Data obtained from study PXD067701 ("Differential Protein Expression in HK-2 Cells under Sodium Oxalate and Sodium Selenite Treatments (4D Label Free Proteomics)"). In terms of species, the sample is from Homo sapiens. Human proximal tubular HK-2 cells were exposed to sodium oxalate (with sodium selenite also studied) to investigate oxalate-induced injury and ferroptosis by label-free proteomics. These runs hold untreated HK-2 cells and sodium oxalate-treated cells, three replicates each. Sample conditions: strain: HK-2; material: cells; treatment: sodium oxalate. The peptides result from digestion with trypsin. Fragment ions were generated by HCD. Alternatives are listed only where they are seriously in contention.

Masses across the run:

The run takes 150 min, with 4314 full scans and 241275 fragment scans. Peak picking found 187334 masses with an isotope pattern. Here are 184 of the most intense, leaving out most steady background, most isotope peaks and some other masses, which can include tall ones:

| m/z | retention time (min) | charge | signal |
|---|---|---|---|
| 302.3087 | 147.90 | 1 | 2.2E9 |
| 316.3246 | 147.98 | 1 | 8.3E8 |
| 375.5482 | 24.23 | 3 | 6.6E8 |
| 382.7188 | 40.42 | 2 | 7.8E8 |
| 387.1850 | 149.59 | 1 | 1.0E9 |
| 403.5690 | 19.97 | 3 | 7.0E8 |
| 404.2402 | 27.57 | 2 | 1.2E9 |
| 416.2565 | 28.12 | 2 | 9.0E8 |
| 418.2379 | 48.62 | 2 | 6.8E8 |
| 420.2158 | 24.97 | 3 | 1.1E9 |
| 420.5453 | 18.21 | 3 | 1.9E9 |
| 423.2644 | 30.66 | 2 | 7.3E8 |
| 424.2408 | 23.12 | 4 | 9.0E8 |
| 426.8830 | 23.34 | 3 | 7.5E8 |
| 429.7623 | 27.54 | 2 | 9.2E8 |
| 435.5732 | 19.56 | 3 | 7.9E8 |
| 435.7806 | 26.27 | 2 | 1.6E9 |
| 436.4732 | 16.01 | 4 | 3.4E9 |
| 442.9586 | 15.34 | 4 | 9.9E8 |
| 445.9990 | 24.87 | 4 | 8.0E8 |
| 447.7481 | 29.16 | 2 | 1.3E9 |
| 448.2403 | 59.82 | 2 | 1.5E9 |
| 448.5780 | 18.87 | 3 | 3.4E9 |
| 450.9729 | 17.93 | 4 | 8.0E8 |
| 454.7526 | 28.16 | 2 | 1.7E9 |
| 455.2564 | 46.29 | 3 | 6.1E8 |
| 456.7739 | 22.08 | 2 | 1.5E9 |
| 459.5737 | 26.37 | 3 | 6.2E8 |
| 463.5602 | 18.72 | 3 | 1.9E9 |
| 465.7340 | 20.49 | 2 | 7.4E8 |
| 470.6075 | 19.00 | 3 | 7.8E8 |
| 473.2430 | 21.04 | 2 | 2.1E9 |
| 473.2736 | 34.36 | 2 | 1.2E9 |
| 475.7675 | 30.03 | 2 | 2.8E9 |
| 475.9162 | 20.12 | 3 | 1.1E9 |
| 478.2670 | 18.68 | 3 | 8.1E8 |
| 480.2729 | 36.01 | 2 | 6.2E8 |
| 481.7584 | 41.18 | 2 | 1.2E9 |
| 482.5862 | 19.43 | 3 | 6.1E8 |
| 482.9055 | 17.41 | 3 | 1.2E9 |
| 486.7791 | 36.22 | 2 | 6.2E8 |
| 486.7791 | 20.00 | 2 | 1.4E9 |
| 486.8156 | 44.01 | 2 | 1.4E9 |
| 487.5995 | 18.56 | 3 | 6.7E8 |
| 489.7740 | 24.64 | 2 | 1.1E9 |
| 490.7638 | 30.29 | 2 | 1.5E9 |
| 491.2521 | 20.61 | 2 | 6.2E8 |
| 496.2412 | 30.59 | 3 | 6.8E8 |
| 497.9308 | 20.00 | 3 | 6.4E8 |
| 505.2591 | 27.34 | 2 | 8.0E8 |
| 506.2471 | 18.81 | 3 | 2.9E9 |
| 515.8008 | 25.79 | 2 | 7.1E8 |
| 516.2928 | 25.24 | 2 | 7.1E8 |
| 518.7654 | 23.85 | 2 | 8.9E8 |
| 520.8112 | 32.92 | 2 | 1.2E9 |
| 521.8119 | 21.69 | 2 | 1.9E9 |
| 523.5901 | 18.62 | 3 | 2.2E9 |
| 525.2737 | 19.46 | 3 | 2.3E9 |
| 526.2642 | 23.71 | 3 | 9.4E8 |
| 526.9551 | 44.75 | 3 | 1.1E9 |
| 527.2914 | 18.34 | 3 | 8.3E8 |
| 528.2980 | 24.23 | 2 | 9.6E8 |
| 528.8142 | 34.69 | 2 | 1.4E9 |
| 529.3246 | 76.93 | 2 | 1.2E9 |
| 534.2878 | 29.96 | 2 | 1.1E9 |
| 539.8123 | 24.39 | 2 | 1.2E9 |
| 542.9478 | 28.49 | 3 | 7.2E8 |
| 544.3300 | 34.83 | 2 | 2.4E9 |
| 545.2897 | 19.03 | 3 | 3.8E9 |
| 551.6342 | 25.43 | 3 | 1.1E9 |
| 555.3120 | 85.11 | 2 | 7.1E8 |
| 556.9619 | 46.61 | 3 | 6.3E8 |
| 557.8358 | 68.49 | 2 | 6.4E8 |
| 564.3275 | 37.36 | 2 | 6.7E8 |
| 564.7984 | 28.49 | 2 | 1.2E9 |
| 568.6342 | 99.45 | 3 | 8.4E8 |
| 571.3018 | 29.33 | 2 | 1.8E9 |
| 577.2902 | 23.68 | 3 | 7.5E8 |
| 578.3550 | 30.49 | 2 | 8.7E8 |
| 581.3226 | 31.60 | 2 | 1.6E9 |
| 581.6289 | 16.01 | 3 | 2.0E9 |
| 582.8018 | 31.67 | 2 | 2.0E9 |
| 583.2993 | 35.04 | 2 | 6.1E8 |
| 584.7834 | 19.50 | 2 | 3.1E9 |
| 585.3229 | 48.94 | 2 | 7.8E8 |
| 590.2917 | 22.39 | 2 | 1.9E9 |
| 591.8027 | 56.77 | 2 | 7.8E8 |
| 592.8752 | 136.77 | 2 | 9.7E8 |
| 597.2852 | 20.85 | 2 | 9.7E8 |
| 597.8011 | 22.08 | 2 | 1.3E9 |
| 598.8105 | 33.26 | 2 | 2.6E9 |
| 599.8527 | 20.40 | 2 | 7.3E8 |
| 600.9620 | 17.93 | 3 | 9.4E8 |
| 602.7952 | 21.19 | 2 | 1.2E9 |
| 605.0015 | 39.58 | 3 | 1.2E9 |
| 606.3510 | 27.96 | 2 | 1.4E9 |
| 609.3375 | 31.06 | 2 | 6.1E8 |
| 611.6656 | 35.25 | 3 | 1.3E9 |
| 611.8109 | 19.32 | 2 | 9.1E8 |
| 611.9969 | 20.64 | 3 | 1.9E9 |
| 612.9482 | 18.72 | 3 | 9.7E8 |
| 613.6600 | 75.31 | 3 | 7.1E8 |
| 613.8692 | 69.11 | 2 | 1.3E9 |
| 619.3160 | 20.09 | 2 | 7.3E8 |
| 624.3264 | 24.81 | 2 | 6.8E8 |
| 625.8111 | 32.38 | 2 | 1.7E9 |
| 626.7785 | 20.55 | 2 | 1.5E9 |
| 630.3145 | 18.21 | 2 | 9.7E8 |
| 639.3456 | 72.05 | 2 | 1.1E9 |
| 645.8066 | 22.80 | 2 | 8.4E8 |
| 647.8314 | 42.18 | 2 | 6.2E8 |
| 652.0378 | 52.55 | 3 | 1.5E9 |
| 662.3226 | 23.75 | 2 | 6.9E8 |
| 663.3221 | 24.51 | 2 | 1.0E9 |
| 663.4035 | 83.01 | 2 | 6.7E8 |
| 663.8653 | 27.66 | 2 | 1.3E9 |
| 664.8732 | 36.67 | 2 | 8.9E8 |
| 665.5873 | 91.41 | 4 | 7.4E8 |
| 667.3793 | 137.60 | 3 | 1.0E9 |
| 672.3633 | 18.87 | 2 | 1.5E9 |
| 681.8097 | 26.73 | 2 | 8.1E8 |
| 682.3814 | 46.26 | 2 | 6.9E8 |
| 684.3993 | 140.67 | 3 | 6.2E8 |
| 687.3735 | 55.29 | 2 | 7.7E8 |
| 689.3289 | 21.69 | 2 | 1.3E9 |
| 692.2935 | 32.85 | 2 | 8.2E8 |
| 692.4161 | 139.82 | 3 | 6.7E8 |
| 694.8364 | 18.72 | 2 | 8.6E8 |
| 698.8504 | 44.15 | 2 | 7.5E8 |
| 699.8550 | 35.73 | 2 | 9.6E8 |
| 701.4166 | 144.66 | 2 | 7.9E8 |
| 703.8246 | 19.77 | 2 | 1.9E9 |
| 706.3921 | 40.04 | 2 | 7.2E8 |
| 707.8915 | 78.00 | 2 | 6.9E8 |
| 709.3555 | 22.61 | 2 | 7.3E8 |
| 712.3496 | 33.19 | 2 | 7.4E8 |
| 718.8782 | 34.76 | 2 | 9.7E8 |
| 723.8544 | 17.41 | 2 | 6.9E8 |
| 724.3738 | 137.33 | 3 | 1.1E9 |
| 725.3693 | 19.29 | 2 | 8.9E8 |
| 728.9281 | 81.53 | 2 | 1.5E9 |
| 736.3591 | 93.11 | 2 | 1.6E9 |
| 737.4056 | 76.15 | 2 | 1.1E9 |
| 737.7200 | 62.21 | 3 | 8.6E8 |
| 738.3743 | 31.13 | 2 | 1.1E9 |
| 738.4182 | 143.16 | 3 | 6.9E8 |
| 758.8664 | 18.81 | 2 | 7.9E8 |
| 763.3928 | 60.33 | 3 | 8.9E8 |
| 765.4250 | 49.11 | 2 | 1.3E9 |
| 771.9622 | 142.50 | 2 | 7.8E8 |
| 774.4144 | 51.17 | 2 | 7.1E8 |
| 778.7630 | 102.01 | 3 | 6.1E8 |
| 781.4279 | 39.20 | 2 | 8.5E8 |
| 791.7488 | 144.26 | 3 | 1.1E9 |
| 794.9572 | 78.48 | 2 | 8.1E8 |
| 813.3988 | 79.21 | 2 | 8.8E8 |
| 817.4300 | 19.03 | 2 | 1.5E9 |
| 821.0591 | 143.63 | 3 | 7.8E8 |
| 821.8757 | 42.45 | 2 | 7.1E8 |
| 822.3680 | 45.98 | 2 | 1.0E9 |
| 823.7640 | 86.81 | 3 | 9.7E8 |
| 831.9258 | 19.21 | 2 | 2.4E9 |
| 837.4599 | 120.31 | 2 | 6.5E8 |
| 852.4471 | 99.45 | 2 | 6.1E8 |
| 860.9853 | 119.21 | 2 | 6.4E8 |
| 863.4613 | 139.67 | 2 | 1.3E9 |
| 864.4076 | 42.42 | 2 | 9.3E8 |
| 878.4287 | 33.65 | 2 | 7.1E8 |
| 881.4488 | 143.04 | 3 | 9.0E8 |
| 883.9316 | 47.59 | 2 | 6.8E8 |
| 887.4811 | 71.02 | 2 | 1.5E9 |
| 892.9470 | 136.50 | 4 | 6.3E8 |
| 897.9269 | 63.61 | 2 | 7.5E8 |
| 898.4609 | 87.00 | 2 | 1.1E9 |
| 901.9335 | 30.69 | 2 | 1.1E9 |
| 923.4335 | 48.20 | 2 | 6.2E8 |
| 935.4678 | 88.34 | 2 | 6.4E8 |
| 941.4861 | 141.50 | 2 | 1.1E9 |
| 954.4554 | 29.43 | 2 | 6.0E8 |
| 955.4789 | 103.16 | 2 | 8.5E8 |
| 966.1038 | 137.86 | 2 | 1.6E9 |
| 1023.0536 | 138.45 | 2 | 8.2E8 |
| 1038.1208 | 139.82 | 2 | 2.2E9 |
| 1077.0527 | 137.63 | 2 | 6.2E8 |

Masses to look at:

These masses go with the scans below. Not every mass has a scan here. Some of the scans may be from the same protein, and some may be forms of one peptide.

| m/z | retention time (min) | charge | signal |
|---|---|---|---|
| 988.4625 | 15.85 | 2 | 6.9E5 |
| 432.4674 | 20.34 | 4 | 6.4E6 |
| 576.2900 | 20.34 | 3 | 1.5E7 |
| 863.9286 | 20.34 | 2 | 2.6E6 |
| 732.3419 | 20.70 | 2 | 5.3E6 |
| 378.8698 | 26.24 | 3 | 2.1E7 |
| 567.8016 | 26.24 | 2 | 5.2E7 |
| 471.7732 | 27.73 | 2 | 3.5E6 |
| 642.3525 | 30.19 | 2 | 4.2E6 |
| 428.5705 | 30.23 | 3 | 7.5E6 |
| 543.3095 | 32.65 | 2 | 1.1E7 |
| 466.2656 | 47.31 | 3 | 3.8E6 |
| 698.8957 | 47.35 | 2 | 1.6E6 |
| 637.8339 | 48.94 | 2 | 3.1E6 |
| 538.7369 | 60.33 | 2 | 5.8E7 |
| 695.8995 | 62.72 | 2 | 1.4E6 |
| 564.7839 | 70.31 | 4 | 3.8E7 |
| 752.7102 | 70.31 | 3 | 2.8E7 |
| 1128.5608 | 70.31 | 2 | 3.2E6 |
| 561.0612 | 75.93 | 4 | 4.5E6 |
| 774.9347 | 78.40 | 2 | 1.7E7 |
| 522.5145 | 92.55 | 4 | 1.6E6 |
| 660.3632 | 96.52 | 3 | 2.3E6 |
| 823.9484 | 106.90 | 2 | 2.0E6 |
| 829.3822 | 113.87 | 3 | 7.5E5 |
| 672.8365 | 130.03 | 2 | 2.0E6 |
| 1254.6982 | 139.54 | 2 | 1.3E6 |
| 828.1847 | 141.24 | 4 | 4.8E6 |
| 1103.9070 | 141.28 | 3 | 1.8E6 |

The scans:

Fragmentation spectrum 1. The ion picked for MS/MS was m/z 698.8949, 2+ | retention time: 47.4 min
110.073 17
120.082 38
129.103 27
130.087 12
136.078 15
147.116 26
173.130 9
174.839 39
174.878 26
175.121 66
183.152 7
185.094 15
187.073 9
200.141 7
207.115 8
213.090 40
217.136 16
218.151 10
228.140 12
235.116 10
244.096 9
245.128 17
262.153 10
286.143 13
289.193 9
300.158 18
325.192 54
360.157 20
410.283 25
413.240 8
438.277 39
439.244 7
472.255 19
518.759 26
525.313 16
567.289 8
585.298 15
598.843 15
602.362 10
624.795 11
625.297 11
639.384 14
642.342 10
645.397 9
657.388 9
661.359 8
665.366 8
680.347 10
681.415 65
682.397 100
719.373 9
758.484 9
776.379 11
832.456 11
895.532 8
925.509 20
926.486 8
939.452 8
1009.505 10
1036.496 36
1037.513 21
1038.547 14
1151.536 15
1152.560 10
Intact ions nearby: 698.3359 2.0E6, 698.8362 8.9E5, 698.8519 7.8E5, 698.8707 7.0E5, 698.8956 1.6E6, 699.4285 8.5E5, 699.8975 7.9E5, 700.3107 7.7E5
Ions assigned: imm H = 110.073, y1-18 = 129.103, y1-17 = 130.087, y1 = 147.116, y2-18 = 200.141, y2 = 218.151, y3 = 289.193, b3 = 300.158, y13^2 = 642.342, y7 = 645.397, y8 = 758.484, y9 = 895.532, b10 = 1009.505
Rank 1: LADMAHISGLVAAK - highly likely, 90%

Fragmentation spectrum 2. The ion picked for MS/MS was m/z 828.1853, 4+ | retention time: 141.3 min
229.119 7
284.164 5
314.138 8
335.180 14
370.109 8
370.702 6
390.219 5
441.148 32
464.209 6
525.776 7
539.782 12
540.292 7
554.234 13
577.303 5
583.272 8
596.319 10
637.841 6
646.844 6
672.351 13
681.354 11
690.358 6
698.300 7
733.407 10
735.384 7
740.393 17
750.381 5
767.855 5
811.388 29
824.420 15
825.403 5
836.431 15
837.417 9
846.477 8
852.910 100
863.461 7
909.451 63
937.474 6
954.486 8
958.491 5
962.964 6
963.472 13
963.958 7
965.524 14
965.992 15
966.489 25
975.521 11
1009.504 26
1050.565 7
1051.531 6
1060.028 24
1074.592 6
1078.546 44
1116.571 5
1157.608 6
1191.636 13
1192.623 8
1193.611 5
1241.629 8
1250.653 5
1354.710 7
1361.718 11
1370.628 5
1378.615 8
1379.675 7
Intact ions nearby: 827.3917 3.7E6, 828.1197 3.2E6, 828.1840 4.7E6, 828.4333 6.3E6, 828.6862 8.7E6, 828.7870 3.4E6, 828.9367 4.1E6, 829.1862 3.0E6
Ions assigned: b2 = 229.119, y3 = 335.180, y4 = 464.209, b10^2 = 539.782, y5 = 577.303, b11^2 = 596.319, b12-18^2 = 637.841, b12^2 = 646.844, b13-18^2 = 681.354, b13^2 = 690.358, b6 = 698.300, y7 = 735.384, y13^2 = 767.855, b7 = 811.388, y15^2 = 852.910, y16^2 = 909.451, y17^2 = 965.992, y17^2 13C = 966.489, y18^2 = 1009.504, y19-17^2 = 1051.531, y19^2 = 1060.028, b10 = 1078.546, y20^2 = 1116.571, b11 = 1191.636, y22-18^2 = 1192.623, y23-17^2 = 1241.629, b13-18 = 1361.718, y12 = 1378.615, b13 = 1379.675
Rank 1: DISMNHLPGLLTSLLGLRPEC[+57.0215]EQSALEGMK - almost certain, 99%

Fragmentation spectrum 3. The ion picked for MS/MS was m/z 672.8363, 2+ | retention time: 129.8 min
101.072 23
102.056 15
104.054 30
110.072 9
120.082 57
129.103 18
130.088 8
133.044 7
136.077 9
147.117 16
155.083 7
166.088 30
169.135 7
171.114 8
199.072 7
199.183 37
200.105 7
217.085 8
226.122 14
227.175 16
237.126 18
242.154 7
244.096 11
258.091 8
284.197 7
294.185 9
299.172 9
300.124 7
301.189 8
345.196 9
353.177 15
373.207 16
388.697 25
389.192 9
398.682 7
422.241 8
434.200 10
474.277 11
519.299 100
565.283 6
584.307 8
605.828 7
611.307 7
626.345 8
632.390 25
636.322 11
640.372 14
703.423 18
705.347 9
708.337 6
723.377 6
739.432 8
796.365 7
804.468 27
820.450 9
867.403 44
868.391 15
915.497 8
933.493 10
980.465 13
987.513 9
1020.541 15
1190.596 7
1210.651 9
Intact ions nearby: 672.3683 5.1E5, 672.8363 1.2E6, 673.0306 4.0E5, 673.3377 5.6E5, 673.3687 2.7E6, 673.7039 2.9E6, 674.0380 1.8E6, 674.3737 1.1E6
Ions assigned: imm Q = 101.072, imm F = 120.082, a1 = 133.044, y1 = 166.088, y2 = 237.126, b2 = 258.091, b5 = 565.283, b6 = 636.322, b7 = 796.365, b8 = 867.403, b9 = 980.465
Rank 1: C[+57.0215]PPPLAC[+57.0215]ALQAF - highly likely, 90%

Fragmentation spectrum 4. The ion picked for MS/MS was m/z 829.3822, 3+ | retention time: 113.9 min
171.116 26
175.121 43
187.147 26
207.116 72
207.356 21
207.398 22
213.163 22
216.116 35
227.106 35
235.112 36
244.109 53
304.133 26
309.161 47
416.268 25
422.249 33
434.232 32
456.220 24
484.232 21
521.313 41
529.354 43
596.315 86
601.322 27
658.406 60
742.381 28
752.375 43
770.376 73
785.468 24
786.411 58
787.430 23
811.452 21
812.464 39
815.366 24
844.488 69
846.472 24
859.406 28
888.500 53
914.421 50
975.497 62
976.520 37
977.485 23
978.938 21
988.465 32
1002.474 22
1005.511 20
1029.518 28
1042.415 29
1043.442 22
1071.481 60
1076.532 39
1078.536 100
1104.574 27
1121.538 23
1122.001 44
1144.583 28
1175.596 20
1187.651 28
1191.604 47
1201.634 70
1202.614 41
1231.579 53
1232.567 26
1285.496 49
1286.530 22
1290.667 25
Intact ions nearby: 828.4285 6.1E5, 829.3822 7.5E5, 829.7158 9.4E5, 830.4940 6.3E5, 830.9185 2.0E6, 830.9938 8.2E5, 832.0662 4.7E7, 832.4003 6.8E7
Ions assigned: y1 = 175.121, a2 = 216.116, b2 = 244.109, y3 = 416.268, y4 = 529.354, y6 = 844.488, b8 = 859.406, y15^2 = 914.421, y7 = 975.497, y16^2 = 978.938, b10-18 = 1043.442, y18^2 = 1071.481, y19^2 = 1122.001
Rank 1: GWTGQESLSDSDPEMWELLQR + a sodium ion in place of a proton (+21.982 Da) (site open) - about even, 40%

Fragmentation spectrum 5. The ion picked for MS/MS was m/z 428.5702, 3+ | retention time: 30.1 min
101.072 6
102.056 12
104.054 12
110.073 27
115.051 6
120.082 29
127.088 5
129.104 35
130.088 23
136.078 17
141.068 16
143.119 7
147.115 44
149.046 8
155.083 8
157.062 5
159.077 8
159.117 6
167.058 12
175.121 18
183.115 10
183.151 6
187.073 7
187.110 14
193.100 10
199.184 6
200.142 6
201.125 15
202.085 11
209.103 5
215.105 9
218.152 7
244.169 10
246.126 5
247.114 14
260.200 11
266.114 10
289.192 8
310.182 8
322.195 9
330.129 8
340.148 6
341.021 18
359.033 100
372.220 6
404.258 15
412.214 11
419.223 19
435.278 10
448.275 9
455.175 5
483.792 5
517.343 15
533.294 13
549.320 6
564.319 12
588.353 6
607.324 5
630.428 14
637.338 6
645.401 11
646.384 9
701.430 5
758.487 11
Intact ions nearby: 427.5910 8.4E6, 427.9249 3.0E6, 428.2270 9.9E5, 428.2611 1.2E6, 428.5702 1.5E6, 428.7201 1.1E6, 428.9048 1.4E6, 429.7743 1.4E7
Relative to scan 1, this peptide measures about 113.09 Da lighter. The peaks in common include that scan's y1, y2, y3, y7 and y8. Moved by the same mass: scan 1's b3 to 187.073 (b2 here).
Ions assigned: imm M = 104.054, imm H = 110.073, y1-18 = 129.104, y1-17 = 130.088, y1 = 147.115, a2 = 159.077, b2 = 187.073, y2-18 = 200.142, y2-17 = 201.125, y2 = 218.152, y3 = 289.192, internal MAH = 340.148, y9^2 = 448.275, internal DMAH = 455.175, y10^2 = 483.792, y11^2 = 549.320, y7 = 645.401, y8 = 758.487
Rank 1: ADMAHISGLVAAK - almost certain, 99%

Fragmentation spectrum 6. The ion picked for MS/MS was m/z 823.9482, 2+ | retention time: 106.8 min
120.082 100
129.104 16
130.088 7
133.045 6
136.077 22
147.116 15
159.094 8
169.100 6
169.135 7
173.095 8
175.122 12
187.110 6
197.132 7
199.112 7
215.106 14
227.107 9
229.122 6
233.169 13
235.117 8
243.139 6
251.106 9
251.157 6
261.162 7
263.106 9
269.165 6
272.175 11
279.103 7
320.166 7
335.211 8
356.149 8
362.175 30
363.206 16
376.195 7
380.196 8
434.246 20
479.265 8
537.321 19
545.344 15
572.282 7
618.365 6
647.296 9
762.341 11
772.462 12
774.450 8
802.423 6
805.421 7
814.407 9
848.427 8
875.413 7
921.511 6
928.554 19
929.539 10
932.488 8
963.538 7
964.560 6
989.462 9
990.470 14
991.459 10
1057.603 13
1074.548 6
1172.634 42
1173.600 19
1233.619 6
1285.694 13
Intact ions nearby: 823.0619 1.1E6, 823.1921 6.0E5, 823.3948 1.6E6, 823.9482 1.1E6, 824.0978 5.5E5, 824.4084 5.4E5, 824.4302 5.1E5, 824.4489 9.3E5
Ions assigned: imm F = 120.082, y1-18 = 129.104, y1-17 = 130.088, y1 = 147.116, a2 = 187.110, b2 = 215.106, b3 = 362.175, y5 = 545.344, b5-18 = 572.282, y7 = 772.462, b8 = 875.413, y9 = 928.554, b9 = 989.462, y10 = 1057.603, y11 = 1172.634, y12 = 1285.694
Rank 1: VDFIDEGVNIGLEVK - almost certain, 99%

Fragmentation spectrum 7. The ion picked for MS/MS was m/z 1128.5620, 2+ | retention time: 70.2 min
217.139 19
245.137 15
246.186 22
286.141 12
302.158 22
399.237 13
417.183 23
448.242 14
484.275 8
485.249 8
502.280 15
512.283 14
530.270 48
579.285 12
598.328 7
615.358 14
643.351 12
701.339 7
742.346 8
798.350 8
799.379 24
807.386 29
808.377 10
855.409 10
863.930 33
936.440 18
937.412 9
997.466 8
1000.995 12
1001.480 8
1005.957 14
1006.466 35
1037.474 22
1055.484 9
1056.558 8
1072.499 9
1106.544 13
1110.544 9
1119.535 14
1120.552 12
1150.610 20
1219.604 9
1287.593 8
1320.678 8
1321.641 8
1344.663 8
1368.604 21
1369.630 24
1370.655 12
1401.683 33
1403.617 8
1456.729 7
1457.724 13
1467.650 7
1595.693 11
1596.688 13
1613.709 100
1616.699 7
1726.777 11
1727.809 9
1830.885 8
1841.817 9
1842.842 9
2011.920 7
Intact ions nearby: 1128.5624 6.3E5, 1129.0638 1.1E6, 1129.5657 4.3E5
Ions assigned: a2 = 217.139, b2 = 245.137, y2 = 246.186, internal GLD = 286.141, b3 = 302.158, internal MGLD = 417.183, y4 = 448.242, b5 = 530.270, y5 = 579.285, a6 = 615.358, b6 = 643.351, y13^2 = 701.339, y6 = 742.346, y7 = 799.379, y15^2 = 807.386, y16-17^2 = 855.409, y16^2 = 863.930, y8 = 936.440, y19-18^2 = 997.466, b19^2 = 1005.957, y19^2 = 1006.466, y9 = 1037.474, b20^2 = 1055.484, b11 = 1106.544, p-18^2 = 1119.535, b12 = 1219.604, y11 = 1287.593, b13 = 1320.678, y12 = 1344.663, y13 = 1401.683, b14 = 1457.724, y15-17 = 1596.688, y15 = 1613.709, y17 = 1841.817, y19 = 2011.920
Rank 1: IMGLDLPDGGHLTHGYMSDVK - almost certain, 99%

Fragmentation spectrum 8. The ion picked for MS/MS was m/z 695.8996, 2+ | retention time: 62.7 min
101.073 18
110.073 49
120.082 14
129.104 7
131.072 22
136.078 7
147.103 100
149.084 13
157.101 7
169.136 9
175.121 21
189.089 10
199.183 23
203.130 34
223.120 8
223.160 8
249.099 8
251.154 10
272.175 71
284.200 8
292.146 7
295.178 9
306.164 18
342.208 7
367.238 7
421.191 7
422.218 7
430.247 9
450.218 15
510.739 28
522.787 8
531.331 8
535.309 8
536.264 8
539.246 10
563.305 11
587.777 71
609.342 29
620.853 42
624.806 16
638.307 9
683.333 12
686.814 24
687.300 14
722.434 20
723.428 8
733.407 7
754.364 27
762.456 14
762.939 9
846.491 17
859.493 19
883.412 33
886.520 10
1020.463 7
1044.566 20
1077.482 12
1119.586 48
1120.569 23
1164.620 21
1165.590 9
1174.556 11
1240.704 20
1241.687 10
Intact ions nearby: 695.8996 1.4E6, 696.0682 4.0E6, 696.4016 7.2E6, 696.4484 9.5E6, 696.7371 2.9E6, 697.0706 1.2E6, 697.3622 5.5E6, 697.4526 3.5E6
Ions assigned: imm Q = 101.073, imm Y = 136.078, y1 = 175.121, a2 = 199.183, b3 = 342.208, y5 = 531.331, y8 = 886.520, b9 = 1044.566, y10 = 1164.620
Rank 1: LIDYNQLALTAR - more likely than not, 70%

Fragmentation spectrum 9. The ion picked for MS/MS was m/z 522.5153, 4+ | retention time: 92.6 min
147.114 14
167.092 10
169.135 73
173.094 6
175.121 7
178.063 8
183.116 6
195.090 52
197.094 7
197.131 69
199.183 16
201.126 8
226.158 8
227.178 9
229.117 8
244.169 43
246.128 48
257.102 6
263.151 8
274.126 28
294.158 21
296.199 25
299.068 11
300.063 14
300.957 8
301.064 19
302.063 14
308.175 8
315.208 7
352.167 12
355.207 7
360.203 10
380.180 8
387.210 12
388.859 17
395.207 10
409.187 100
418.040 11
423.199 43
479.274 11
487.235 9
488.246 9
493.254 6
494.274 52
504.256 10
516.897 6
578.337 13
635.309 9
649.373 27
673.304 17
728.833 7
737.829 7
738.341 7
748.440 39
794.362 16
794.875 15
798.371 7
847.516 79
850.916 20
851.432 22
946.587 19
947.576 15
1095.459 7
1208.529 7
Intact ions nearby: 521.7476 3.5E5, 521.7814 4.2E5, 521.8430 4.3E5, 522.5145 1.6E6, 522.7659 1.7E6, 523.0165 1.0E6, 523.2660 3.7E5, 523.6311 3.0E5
Ions assigned: y1 = 147.114, y2-18 = 226.158, y2 = 244.169, a2 = 246.128, b2 = 274.126, b3 = 387.210, y4 = 488.246, y5 = 635.309, y10^2 = 673.304, y11-18^2 = 728.833, y11^2 = 737.829, y12^2 = 794.362, y6 = 798.371, y13^2 = 850.916, y8 = 1095.459, y9 = 1208.529
Rank 1: IC[+57.0215]LLLEHLC[+57.0215]HYFDEPK - almost certain, 99%

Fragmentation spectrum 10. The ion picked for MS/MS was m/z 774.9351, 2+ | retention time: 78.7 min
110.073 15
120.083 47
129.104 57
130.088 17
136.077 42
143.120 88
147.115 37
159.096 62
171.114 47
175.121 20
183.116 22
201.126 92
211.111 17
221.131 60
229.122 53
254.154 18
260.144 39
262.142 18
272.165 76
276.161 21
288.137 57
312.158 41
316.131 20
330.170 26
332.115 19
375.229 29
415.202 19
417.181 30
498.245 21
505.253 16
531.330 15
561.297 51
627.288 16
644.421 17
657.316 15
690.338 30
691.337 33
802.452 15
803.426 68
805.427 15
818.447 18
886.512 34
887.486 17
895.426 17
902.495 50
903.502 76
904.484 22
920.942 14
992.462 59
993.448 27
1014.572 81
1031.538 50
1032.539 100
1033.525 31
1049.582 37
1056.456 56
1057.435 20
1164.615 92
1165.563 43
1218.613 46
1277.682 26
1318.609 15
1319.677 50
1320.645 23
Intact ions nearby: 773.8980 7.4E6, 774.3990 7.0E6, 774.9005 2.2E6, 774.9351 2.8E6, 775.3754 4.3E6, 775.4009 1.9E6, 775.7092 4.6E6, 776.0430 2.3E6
Ions assigned: imm Y = 136.077, y1 = 175.121, b3-18 = 254.154, b3 = 272.165, y5 = 531.330, y6 = 644.421, y8 = 886.512, y9-17 = 1032.539, y9 = 1049.582, y10 = 1164.615, y11 = 1277.682
Rank 1: TGLIDYNQLALTAR - almost certain, 99%
Apparently also in the isolation window: EVTWEVLEGEVEK (2+), giving y1 = 147.115, b2 = 229.122, y2 = 276.161, b3 = 330.170, y3 = 375.229, y5 = 561.297, y6 = 690.338, y7 = 803.426, y8 = 902.495, y9 = 1031.538

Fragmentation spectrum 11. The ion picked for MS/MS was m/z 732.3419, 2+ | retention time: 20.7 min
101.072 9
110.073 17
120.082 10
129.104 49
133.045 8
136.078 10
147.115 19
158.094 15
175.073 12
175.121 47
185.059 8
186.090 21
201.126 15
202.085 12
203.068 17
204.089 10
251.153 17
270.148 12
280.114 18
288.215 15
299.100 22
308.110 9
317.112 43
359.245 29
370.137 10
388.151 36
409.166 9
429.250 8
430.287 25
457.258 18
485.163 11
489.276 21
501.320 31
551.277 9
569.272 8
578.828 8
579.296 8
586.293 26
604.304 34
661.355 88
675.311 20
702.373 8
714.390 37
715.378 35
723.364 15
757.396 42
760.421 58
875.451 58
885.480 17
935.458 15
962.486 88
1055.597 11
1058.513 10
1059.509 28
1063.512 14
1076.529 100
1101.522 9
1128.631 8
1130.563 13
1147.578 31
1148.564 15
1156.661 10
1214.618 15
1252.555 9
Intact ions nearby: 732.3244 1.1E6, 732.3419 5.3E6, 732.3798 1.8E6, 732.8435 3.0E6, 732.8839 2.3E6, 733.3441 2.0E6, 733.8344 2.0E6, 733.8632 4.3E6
Ions assigned: imm C(cam) = 133.045, y1-17 = 158.094, a2 = 175.073, y1 = 175.121, b2-18 = 185.059, internal NA = 186.090, internal SN = 202.085, b2 = 203.068, b3-18 = 299.100, b3 = 317.112, y3 = 359.245, b4-18 = 370.137, b4 = 388.151, y4 = 430.287, y5 = 501.320, y6 = 661.355, y7 = 760.421, y8 = 875.451, y9 = 962.486, y10-18 = 1058.513, y10-17 = 1059.509, y10 = 1076.529
Rank 1: DSNANSDVC[+57.0215]AAALR - almost certain, 99%

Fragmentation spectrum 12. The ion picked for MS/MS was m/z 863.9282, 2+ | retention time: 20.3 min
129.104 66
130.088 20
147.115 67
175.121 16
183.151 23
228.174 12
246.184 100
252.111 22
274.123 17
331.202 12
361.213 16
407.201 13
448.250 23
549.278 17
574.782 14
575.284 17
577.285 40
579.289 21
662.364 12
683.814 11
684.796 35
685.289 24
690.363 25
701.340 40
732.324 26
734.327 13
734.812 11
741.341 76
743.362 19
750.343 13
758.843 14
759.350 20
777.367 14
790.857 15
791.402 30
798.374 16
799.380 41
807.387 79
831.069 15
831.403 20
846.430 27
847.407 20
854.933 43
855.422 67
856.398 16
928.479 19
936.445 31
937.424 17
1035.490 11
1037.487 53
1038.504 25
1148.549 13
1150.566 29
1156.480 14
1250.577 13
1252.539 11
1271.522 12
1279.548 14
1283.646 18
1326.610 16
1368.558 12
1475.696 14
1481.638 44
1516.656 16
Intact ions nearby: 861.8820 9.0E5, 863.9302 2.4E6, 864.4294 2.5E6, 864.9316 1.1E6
Relative to scan 7, this peptide measures about 529.27 Da lighter. Shared peaks include that scan's y2, y4, y5, y7, y8, y9, y13^2 and y15^2. Shifted by that mass, divided by the ion's charge: that scan's b11 to 577.285 (b6 here), b13 to 791.402 (b8 here), b20^2 to 790.857 (b15^2 here).
Ions assigned: y1-18 = 129.104, y1-17 = 130.088, y1 = 147.115, a2 = 183.151, y2-18 = 228.174, y2 = 246.184, internal GGH = 252.111, y3 = 361.213, y4 = 448.250, b11^2 = 574.782, b11^2 13C = 575.284, b6 = 577.285, y5 = 579.289, a7 = 662.364, b13^2 = 683.814, b7 = 690.363, y13^2 = 701.340, b14-18^2 = 732.324, b14^2 = 741.341, y14-17^2 = 750.343, y14^2 = 758.843, y14^2 13C = 759.350, b15^2 = 790.857, b8 = 791.402, y15-18^2 = 798.374, y7 = 799.380, y15^2 = 807.387, p-18^2 = 854.933, p-17^2 = 855.422, b9 = 928.479, y8 = 936.445, y9 = 1037.487, b11 = 1148.549, y10 = 1150.566, y12-18 = 1326.610, b14 = 1481.638, y14 = 1516.656
Rank 1: LPDGGHLTHGYMSDVK - almost certain, 99%

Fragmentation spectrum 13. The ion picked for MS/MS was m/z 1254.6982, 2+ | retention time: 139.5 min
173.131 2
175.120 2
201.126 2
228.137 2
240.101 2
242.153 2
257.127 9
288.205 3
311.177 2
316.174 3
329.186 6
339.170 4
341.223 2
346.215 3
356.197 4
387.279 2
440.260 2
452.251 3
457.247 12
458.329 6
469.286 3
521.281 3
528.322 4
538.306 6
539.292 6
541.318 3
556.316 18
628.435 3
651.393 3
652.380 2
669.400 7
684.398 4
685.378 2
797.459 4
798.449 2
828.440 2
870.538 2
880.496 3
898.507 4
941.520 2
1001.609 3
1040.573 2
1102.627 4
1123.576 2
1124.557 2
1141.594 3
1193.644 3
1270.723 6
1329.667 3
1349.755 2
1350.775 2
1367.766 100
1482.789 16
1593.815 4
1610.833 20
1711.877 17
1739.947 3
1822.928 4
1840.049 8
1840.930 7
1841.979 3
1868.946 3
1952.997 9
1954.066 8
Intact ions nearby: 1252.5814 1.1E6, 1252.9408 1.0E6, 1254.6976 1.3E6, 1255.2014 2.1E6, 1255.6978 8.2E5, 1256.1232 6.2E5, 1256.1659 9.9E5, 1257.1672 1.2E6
Ions assigned: a2 = 173.131, y1 = 175.120, b2 = 201.126, internal QV = 228.137, internal IQ = 242.153, internal QQ = 257.127, y2 = 288.205, b3-18 = 311.177, b3 = 329.186, internal QVL = 341.223, internal QQV = 356.197, y3 = 387.279, b4 = 457.247, a5 = 528.322, b5-18 = 538.306, b5-17 = 539.292, b5 = 556.316, b6-18 = 651.393, b6-17 = 652.380, b6 = 669.400, y13^2 = 684.398, b7 = 797.459, y8 = 870.538, b8-18 = 880.496, b8 = 898.507, y10 = 1102.627, b10-18 = 1123.576, b10-17 = 1124.557, b10 = 1141.594, y12 = 1270.723, y13-18 = 1349.755, y13-17 = 1350.775, y13 = 1367.766, y14 = 1482.789, y15-17 = 1593.815, y15 = 1610.833, y16 = 1711.877, y17-17 = 1822.928
Rank 1: SIQQVLQTQDPPATMELAVAVLR - almost certain, 99%

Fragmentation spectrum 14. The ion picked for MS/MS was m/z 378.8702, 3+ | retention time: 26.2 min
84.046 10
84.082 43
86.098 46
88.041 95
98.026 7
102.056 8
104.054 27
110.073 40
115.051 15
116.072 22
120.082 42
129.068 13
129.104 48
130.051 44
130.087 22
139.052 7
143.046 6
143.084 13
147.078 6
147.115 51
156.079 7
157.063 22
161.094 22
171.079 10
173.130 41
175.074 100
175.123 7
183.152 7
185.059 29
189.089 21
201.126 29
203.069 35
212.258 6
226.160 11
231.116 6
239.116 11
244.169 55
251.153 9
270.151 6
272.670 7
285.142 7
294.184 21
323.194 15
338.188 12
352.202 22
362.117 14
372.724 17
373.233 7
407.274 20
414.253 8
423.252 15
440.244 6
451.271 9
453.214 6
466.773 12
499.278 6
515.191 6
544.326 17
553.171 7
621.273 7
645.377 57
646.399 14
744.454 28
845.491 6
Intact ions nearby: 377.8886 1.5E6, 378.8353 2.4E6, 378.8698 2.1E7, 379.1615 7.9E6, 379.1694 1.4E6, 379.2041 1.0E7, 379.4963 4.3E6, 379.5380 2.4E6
Ions assigned: imm K-17 = 84.082, imm L/I = 86.098, a1 = 88.041, imm H = 110.073, imm F = 120.082, y1-18 = 129.104, y1-17 = 130.087, y1 = 147.115, internal ST-28 = 161.094, internal ST-18 = 171.079, internal TV-28 = 173.130, a2 = 175.074, b2-18 = 185.059, internal ST = 189.089, internal TV = 201.126, b2 = 203.069, internal TH = 239.116, internal HL = 251.153, y4^2 = 272.670, y2 = 294.184, y5^2 = 323.194, internal VTH = 338.188, internal THL = 352.202, y6^2 = 372.724, y3 = 407.274, y7-18^2 = 414.253, y7^2 = 423.252, internal VTHL = 451.271, y8^2 = 466.773, y4 = 544.326, y5 = 645.377, y6 = 744.454, y7 = 845.491
Rank 1: DSSTVTHLFK - almost certain, 99%

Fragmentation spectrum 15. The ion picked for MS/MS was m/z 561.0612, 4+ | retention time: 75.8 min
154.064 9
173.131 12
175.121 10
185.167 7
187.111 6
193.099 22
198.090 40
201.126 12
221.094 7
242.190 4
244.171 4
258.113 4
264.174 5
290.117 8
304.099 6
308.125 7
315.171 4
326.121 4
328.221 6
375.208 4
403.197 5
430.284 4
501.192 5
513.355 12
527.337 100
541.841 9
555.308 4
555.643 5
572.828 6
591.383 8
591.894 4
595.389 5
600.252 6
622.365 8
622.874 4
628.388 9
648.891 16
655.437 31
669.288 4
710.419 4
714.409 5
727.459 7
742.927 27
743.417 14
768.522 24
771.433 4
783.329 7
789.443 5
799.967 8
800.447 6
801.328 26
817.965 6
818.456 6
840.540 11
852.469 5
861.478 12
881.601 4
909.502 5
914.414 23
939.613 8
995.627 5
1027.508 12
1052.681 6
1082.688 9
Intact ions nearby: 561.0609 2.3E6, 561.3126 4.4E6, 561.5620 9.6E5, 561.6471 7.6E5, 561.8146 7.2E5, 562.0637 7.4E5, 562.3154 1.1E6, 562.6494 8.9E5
Ions assigned: a2 = 193.099, b2 = 221.094, y2 = 244.171, b3-18 = 290.117, b3 = 308.125, b4-18 = 403.197, y4 = 513.355, y10^2 = 595.389, y5 = 628.388, y6-17 = 710.419, y6 = 727.459, y14^2 = 789.443, y15^2 = 817.965, y7 = 840.540, y16-18^2 = 852.469, y16^2 = 861.478, y8 = 939.613, y9 = 1052.681
Rank 1: GYSLVSGGTDN[+0.9840]HLVLVDLRPK - highly likely, 90%

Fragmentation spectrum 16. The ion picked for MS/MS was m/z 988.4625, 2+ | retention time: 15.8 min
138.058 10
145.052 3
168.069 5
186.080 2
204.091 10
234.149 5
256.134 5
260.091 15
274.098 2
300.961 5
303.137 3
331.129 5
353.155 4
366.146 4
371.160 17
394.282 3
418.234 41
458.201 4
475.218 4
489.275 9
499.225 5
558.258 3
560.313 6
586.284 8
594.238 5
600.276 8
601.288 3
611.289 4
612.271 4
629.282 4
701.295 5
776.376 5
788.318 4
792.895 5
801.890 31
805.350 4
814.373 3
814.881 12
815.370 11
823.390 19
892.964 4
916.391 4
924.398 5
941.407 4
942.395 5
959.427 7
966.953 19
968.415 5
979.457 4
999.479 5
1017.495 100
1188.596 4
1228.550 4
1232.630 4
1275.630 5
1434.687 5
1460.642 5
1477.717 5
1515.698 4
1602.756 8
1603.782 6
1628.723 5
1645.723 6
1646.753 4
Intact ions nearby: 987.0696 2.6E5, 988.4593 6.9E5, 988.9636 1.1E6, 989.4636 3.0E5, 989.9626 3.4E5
Ions assigned: y2 = 234.149, internal PAS = 256.134, b3 = 260.091, b4 = 331.129, internal PASD = 371.160, y4 = 418.234, y5 = 489.275, b6 = 499.225, y6 = 560.313, y12-17^2 = 586.284, b8 = 701.295, y8 = 776.376, b9 = 788.318, y17-17^2 = 814.881, y17^2 = 823.390, b10-18 = 941.407, b10-17 = 942.395, b10 = 959.427, p-18^2 = 979.457, y11-18 = 999.479, y11 = 1017.495, y12 = 1188.596, y13 = 1275.630, y15-17 = 1460.642, y15 = 1477.717
Rank 1: SDGAPASDSK[+43.0058]PGSSEAAPSSK - highly likely, 90%

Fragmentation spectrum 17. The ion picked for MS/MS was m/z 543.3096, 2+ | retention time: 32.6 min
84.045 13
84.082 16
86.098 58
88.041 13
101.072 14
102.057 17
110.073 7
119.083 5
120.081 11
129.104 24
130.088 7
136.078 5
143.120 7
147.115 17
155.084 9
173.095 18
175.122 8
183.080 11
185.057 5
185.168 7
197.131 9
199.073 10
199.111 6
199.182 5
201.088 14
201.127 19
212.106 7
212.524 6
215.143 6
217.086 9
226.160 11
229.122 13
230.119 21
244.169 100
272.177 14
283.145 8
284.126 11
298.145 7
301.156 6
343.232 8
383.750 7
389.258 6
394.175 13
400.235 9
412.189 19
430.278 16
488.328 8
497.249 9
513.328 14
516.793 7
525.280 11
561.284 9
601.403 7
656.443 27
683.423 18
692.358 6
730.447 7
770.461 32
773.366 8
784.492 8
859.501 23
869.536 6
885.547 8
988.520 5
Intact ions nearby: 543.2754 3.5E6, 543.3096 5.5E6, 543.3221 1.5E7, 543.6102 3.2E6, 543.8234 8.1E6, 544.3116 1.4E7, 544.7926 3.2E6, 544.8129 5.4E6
Ions assigned: imm E-18 = 84.045, imm L/I = 86.098, imm Q = 101.072, a1 = 102.057, y1 = 175.122, b2-18 = 199.073, b2 = 217.086, y2 = 272.177, b3-18 = 298.145, y3 = 400.235, y4 = 513.328, y6 = 683.423, y7 = 770.461, y8 = 869.536
Rank 1: ESVSGLLQPR - almost certain, 99%

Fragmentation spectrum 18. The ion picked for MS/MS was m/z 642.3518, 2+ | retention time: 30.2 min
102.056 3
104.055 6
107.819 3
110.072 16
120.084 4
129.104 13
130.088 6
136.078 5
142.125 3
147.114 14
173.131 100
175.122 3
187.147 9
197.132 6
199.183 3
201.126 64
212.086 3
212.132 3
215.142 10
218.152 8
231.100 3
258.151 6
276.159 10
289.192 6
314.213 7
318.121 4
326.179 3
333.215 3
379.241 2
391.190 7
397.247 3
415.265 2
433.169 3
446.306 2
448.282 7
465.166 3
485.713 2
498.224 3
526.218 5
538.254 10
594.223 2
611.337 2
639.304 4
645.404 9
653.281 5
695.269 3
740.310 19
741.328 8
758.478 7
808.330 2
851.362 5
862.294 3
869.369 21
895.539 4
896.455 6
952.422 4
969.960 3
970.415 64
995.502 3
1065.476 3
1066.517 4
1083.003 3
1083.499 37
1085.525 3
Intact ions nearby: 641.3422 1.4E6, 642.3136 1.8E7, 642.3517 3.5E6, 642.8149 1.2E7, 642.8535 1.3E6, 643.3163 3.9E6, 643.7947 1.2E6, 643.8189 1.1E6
The same neutral mass as scan 5, at another charge and at about the same time. Recurring here: that scan's y1, y2, y3, y7, y8 and y9^2.
Ions assigned: imm M = 104.055, imm H = 110.072, y1-18 = 129.104, y1-17 = 130.088, y1 = 147.114, y2-17 = 201.126, y2 = 218.152, y3 = 289.192, b3 = 318.121, y9^2 = 448.282, b5 = 526.218, b6 = 639.304, y7 = 645.404, y8 = 758.478, y9 = 895.539, b9 = 896.455, b10 = 995.502, b11 = 1066.517
Rank 1: ADMAHISGLVAAK - almost certain, 99%

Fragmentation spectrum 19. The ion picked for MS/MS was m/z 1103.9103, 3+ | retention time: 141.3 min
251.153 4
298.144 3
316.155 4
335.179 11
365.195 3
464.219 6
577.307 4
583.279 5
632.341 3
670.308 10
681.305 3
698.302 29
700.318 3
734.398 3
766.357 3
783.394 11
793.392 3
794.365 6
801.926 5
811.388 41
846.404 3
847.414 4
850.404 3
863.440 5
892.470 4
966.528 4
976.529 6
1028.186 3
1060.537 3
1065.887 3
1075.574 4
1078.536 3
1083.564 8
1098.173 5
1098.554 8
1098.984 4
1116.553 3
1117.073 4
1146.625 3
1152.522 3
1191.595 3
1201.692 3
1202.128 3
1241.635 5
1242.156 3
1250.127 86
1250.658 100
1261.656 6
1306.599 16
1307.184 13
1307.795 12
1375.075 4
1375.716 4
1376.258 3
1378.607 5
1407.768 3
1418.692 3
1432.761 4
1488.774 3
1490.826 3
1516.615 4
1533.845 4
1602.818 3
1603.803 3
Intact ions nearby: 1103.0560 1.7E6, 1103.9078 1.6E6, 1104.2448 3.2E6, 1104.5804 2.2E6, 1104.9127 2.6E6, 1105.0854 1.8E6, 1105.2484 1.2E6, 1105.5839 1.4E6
Same neutral mass as scan 2, in a different charge state and at about the same time. Recurring here: scan 2's b6, b7, b10, y3, y4, y5, y12 and y20^2.
Ions assigned: internal HL = 251.153, b3-18 = 298.144, b3 = 316.155, y3 = 335.179, internal NHL = 365.195, y4 = 464.219, y5 = 577.307, a6 = 670.308, y12-17^2 = 681.305, b6 = 698.302, a7 = 783.394, b7-17 = 794.365, b7 = 811.388, y8-17 = 846.404, y8 = 863.440, b18^2 = 966.528, b10-18 = 1060.537, b10 = 1078.536, y20^2 = 1116.553, y10 = 1152.522, y23-17^2 = 1241.635, y23^2 = 1250.127, y12 = 1378.607, y27-18^2 = 1488.774
Rank 1: DISMNHLPGLLTSLLGLRPEC[+57.0215]EQSALEGMK - highly likely, 90%

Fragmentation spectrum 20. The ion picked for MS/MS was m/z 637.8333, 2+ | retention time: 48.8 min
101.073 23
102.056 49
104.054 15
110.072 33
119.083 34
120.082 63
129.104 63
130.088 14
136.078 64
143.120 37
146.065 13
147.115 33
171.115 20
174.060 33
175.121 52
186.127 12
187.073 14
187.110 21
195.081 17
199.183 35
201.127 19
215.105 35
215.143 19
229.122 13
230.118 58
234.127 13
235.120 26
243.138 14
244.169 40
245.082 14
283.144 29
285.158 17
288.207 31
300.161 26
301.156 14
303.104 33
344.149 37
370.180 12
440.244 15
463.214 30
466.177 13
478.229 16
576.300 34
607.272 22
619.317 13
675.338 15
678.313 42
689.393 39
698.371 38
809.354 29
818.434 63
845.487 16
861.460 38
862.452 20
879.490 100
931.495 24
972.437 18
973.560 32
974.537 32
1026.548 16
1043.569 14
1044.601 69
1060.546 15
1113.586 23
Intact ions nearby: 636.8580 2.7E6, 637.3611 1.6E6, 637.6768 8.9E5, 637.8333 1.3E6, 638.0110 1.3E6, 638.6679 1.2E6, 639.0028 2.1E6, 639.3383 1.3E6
Ions assigned: imm Q = 101.073, imm E = 102.056, y1 = 175.121, a2 = 187.110, b2 = 215.105, b3 = 344.149, y3 = 463.214, y4 = 576.300, y5 = 689.393, y6 = 818.434, y8 = 1060.546
Rank 1: VDEIELLC[+57.0215]QR - almost certain, 99%

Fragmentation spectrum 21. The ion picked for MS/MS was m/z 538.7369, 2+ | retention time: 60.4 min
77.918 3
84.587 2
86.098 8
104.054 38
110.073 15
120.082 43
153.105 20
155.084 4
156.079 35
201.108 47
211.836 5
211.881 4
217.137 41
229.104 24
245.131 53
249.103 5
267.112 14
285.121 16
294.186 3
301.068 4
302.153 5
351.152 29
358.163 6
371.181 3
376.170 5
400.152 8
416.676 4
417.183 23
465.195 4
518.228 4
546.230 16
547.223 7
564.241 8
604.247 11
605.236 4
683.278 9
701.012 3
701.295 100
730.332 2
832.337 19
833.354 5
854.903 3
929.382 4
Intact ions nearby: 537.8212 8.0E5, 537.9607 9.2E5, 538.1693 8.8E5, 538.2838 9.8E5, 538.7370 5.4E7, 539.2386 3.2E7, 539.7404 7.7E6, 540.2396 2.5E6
Ions assigned: imm M = 104.054, imm H = 110.073, imm F = 120.082, internal PG = 155.084, y1 = 156.079, internal PM-28 = 201.108, a2 = 217.137, internal PM = 229.104, b2 = 245.131, y2-18 = 267.112, y2 = 285.121, internal PGF = 302.153, y6^2 = 351.152, b3-18 = 358.163, b3 = 376.170, y3 = 400.152, y7^2 = 416.676, internal PGFD = 417.183, y8^2 = 465.195, internal PGFDE = 546.230, y4 = 547.223, y5 = 604.247, y6-18 = 683.278, y6 = 701.295, y7 = 832.337, y8 = 929.382
Rank 1: FPMPGFDEH - almost certain, 99%

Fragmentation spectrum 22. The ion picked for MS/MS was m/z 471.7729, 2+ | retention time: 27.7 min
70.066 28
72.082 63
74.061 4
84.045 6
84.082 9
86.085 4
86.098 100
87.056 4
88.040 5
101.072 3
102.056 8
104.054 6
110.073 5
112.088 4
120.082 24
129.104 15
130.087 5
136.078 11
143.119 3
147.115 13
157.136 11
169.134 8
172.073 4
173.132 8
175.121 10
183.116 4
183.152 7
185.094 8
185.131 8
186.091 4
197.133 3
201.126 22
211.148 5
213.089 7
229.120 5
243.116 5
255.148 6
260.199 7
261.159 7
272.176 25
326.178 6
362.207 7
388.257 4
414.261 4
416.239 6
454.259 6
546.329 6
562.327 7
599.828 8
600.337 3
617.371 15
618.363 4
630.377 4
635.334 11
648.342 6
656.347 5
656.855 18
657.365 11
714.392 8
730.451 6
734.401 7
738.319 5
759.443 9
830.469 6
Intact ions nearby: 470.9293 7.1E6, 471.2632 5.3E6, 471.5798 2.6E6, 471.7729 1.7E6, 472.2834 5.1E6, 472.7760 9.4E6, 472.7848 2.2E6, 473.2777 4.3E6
Ions assigned: imm P = 70.066, imm K-17 = 84.082, imm L/I = 86.098, a1 = 88.040, y1-18 = 129.104, y1-17 = 130.087, y1 = 147.115, a2 = 185.094, b2 = 213.089, y2 = 260.199, b3 = 326.178, y4 = 388.257, y9^2 = 414.261, y6 = 546.329, y7-17 = 600.337, y7 = 617.371, y8 = 730.451
Rank 1: DPLASAAGLK - highly likely, 90%

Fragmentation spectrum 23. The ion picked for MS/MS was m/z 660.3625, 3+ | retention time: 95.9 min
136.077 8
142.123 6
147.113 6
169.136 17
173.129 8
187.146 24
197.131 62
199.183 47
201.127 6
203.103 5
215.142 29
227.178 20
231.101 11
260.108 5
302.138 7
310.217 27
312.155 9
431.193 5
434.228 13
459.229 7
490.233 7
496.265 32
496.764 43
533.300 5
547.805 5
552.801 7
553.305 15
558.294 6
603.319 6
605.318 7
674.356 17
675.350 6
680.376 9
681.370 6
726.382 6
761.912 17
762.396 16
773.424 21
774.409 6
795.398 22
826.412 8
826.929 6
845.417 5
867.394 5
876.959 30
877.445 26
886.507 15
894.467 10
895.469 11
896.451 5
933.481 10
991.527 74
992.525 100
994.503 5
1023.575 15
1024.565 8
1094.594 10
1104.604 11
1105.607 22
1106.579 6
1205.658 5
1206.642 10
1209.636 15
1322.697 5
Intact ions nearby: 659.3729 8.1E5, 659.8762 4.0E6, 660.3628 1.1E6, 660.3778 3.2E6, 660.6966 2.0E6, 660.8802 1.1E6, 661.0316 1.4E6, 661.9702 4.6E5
Ions assigned: a2 = 199.183, b2 = 227.178, internal TEA = 302.138, b3-18 = 310.217, y4 = 490.233, y10^2 = 547.805, y5 = 603.319, y11^2 = 605.318, y6 = 674.356, y13^2 = 726.382, y14^2 = 761.912, y7 = 773.424, y15^2 = 826.412, y16^2 = 876.959, y8 = 886.507, y17^2 = 933.481, y9 = 1023.575, y10 = 1094.594, b11 = 1206.642, y11 = 1209.636, y12 = 1322.697
Rank 1: ILTEAEIDAHLVALAERD - almost certain, 99%
Apparently also in the isolation window: ITLPVDFVTADK (2+), giving y1 = 147.113, b2 = 215.142, y4 = 434.228, y5 = 533.300, y7 = 795.398, y8 = 894.467, y10 = 1104.604, y11 = 1205.658

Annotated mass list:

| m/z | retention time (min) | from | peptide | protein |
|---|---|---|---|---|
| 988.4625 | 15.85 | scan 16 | SDGAPASDSK[+43.0058]PGSSEAAPSSK | BASP1 |
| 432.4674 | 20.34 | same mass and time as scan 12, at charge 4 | LPDGGHLTHGYMSDVK | SHMT2 |
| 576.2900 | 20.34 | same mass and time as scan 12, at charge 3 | LPDGGHLTHGYMSDVK | SHMT2 |
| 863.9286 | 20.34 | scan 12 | LPDGGHLTHGYMSDVK | SHMT2 |
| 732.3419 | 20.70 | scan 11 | DSNANSDVC[+57.0215]AAALR | PELP1 |
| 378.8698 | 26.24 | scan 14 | DSSTVTHLFK | PSMA6 |
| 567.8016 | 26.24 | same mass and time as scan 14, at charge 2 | DSSTVTHLFK | PSMA6 |
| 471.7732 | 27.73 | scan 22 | DPLASAAGLK | DNAJB6 |
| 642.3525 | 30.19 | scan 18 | ADMAHISGLVAAK | SHMT2 |
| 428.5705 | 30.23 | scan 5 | ADMAHISGLVAAK | SHMT2 |
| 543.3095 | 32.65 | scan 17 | ESVSGLLQPR | PELP1 |
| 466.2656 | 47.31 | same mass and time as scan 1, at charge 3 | LADMAHISGLVAAK | SHMT2 |
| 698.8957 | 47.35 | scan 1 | LADMAHISGLVAAK | SHMT2 |
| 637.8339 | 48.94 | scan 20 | VDEIELLC[+57.0215]QR | SHMT2 |
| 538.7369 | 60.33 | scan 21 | FPMPGFDEH | SHMT2 |
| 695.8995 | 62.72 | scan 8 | LIDYNQLALTAR (uncertain) | SHMT2, if the peptide is right |
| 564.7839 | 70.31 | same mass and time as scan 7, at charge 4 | IMGLDLPDGGHLTHGYMSDVK | SHMT2 |
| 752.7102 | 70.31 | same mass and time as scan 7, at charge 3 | IMGLDLPDGGHLTHGYMSDVK | SHMT2 |
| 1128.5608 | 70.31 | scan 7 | IMGLDLPDGGHLTHGYMSDVK | SHMT2 |
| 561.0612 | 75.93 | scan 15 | GYSLVSGGTDN[+0.9840]HLVLVDLRPK | SHMT2 |
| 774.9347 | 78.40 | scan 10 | TGLIDYNQLALTAR | SHMT2 |
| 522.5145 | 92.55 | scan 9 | IC[+57.0215]LLLEHLC[+57.0215]HYFDEPK | RPP40 |
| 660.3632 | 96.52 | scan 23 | ILTEAEIDAHLVALAERD | PSMA6 |
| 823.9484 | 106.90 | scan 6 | VDFIDEGVNIGLEVK | SHMT2 |
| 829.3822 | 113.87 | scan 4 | GWTGQESLSDSDPEMWELLQR plus a sodium ion in place of a proton (+21.982 Da), site not determined (only a guess) | SHMT2, if the peptide is right |
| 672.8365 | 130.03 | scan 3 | C[+57.0215]PPPLAC[+57.0215]ALQAF | PELP1 |
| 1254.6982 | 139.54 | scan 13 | SIQQVLQTQDPPATMELAVAVLR | PELP1 |
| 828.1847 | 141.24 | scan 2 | DISMNHLPGLLTSLLGLRPEC[+57.0215]EQSALEGMK | PELP1 |
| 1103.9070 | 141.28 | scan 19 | DISMNHLPGLLTSLLGLRPEC[+57.0215]EQSALEGMK | PELP1 |

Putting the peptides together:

- Scans 1, 5, 6, 7, 10, 12, 15, 18, 20 and 21: 9 peptides of Serine hydroxymethyltransferase, mitochondrial (SHMT2, P34897). These scans cover residues 112-121, 161-181, 201-214, 249-262, 369-389, 445-459 and 496-504 of its 504 residues. Scans 4 and 8 may belong here too.
- Scans 2, 3, 11, 13, 17 and 19: 5 peptides of Proline-, glutamic acid- and leucine-rich protein 1 (PELP1, Q8IZL8). These scans cover residues 39-48, 134-156, 171-200, 514-527 and 594-605 of its 1130 residues.
- Scans 14 and 23: 2 peptides of Proteasome subunit alpha type-6 (PSMA6, P60900). These scans cover residues 62-71 and 229-246 of its 246 residues.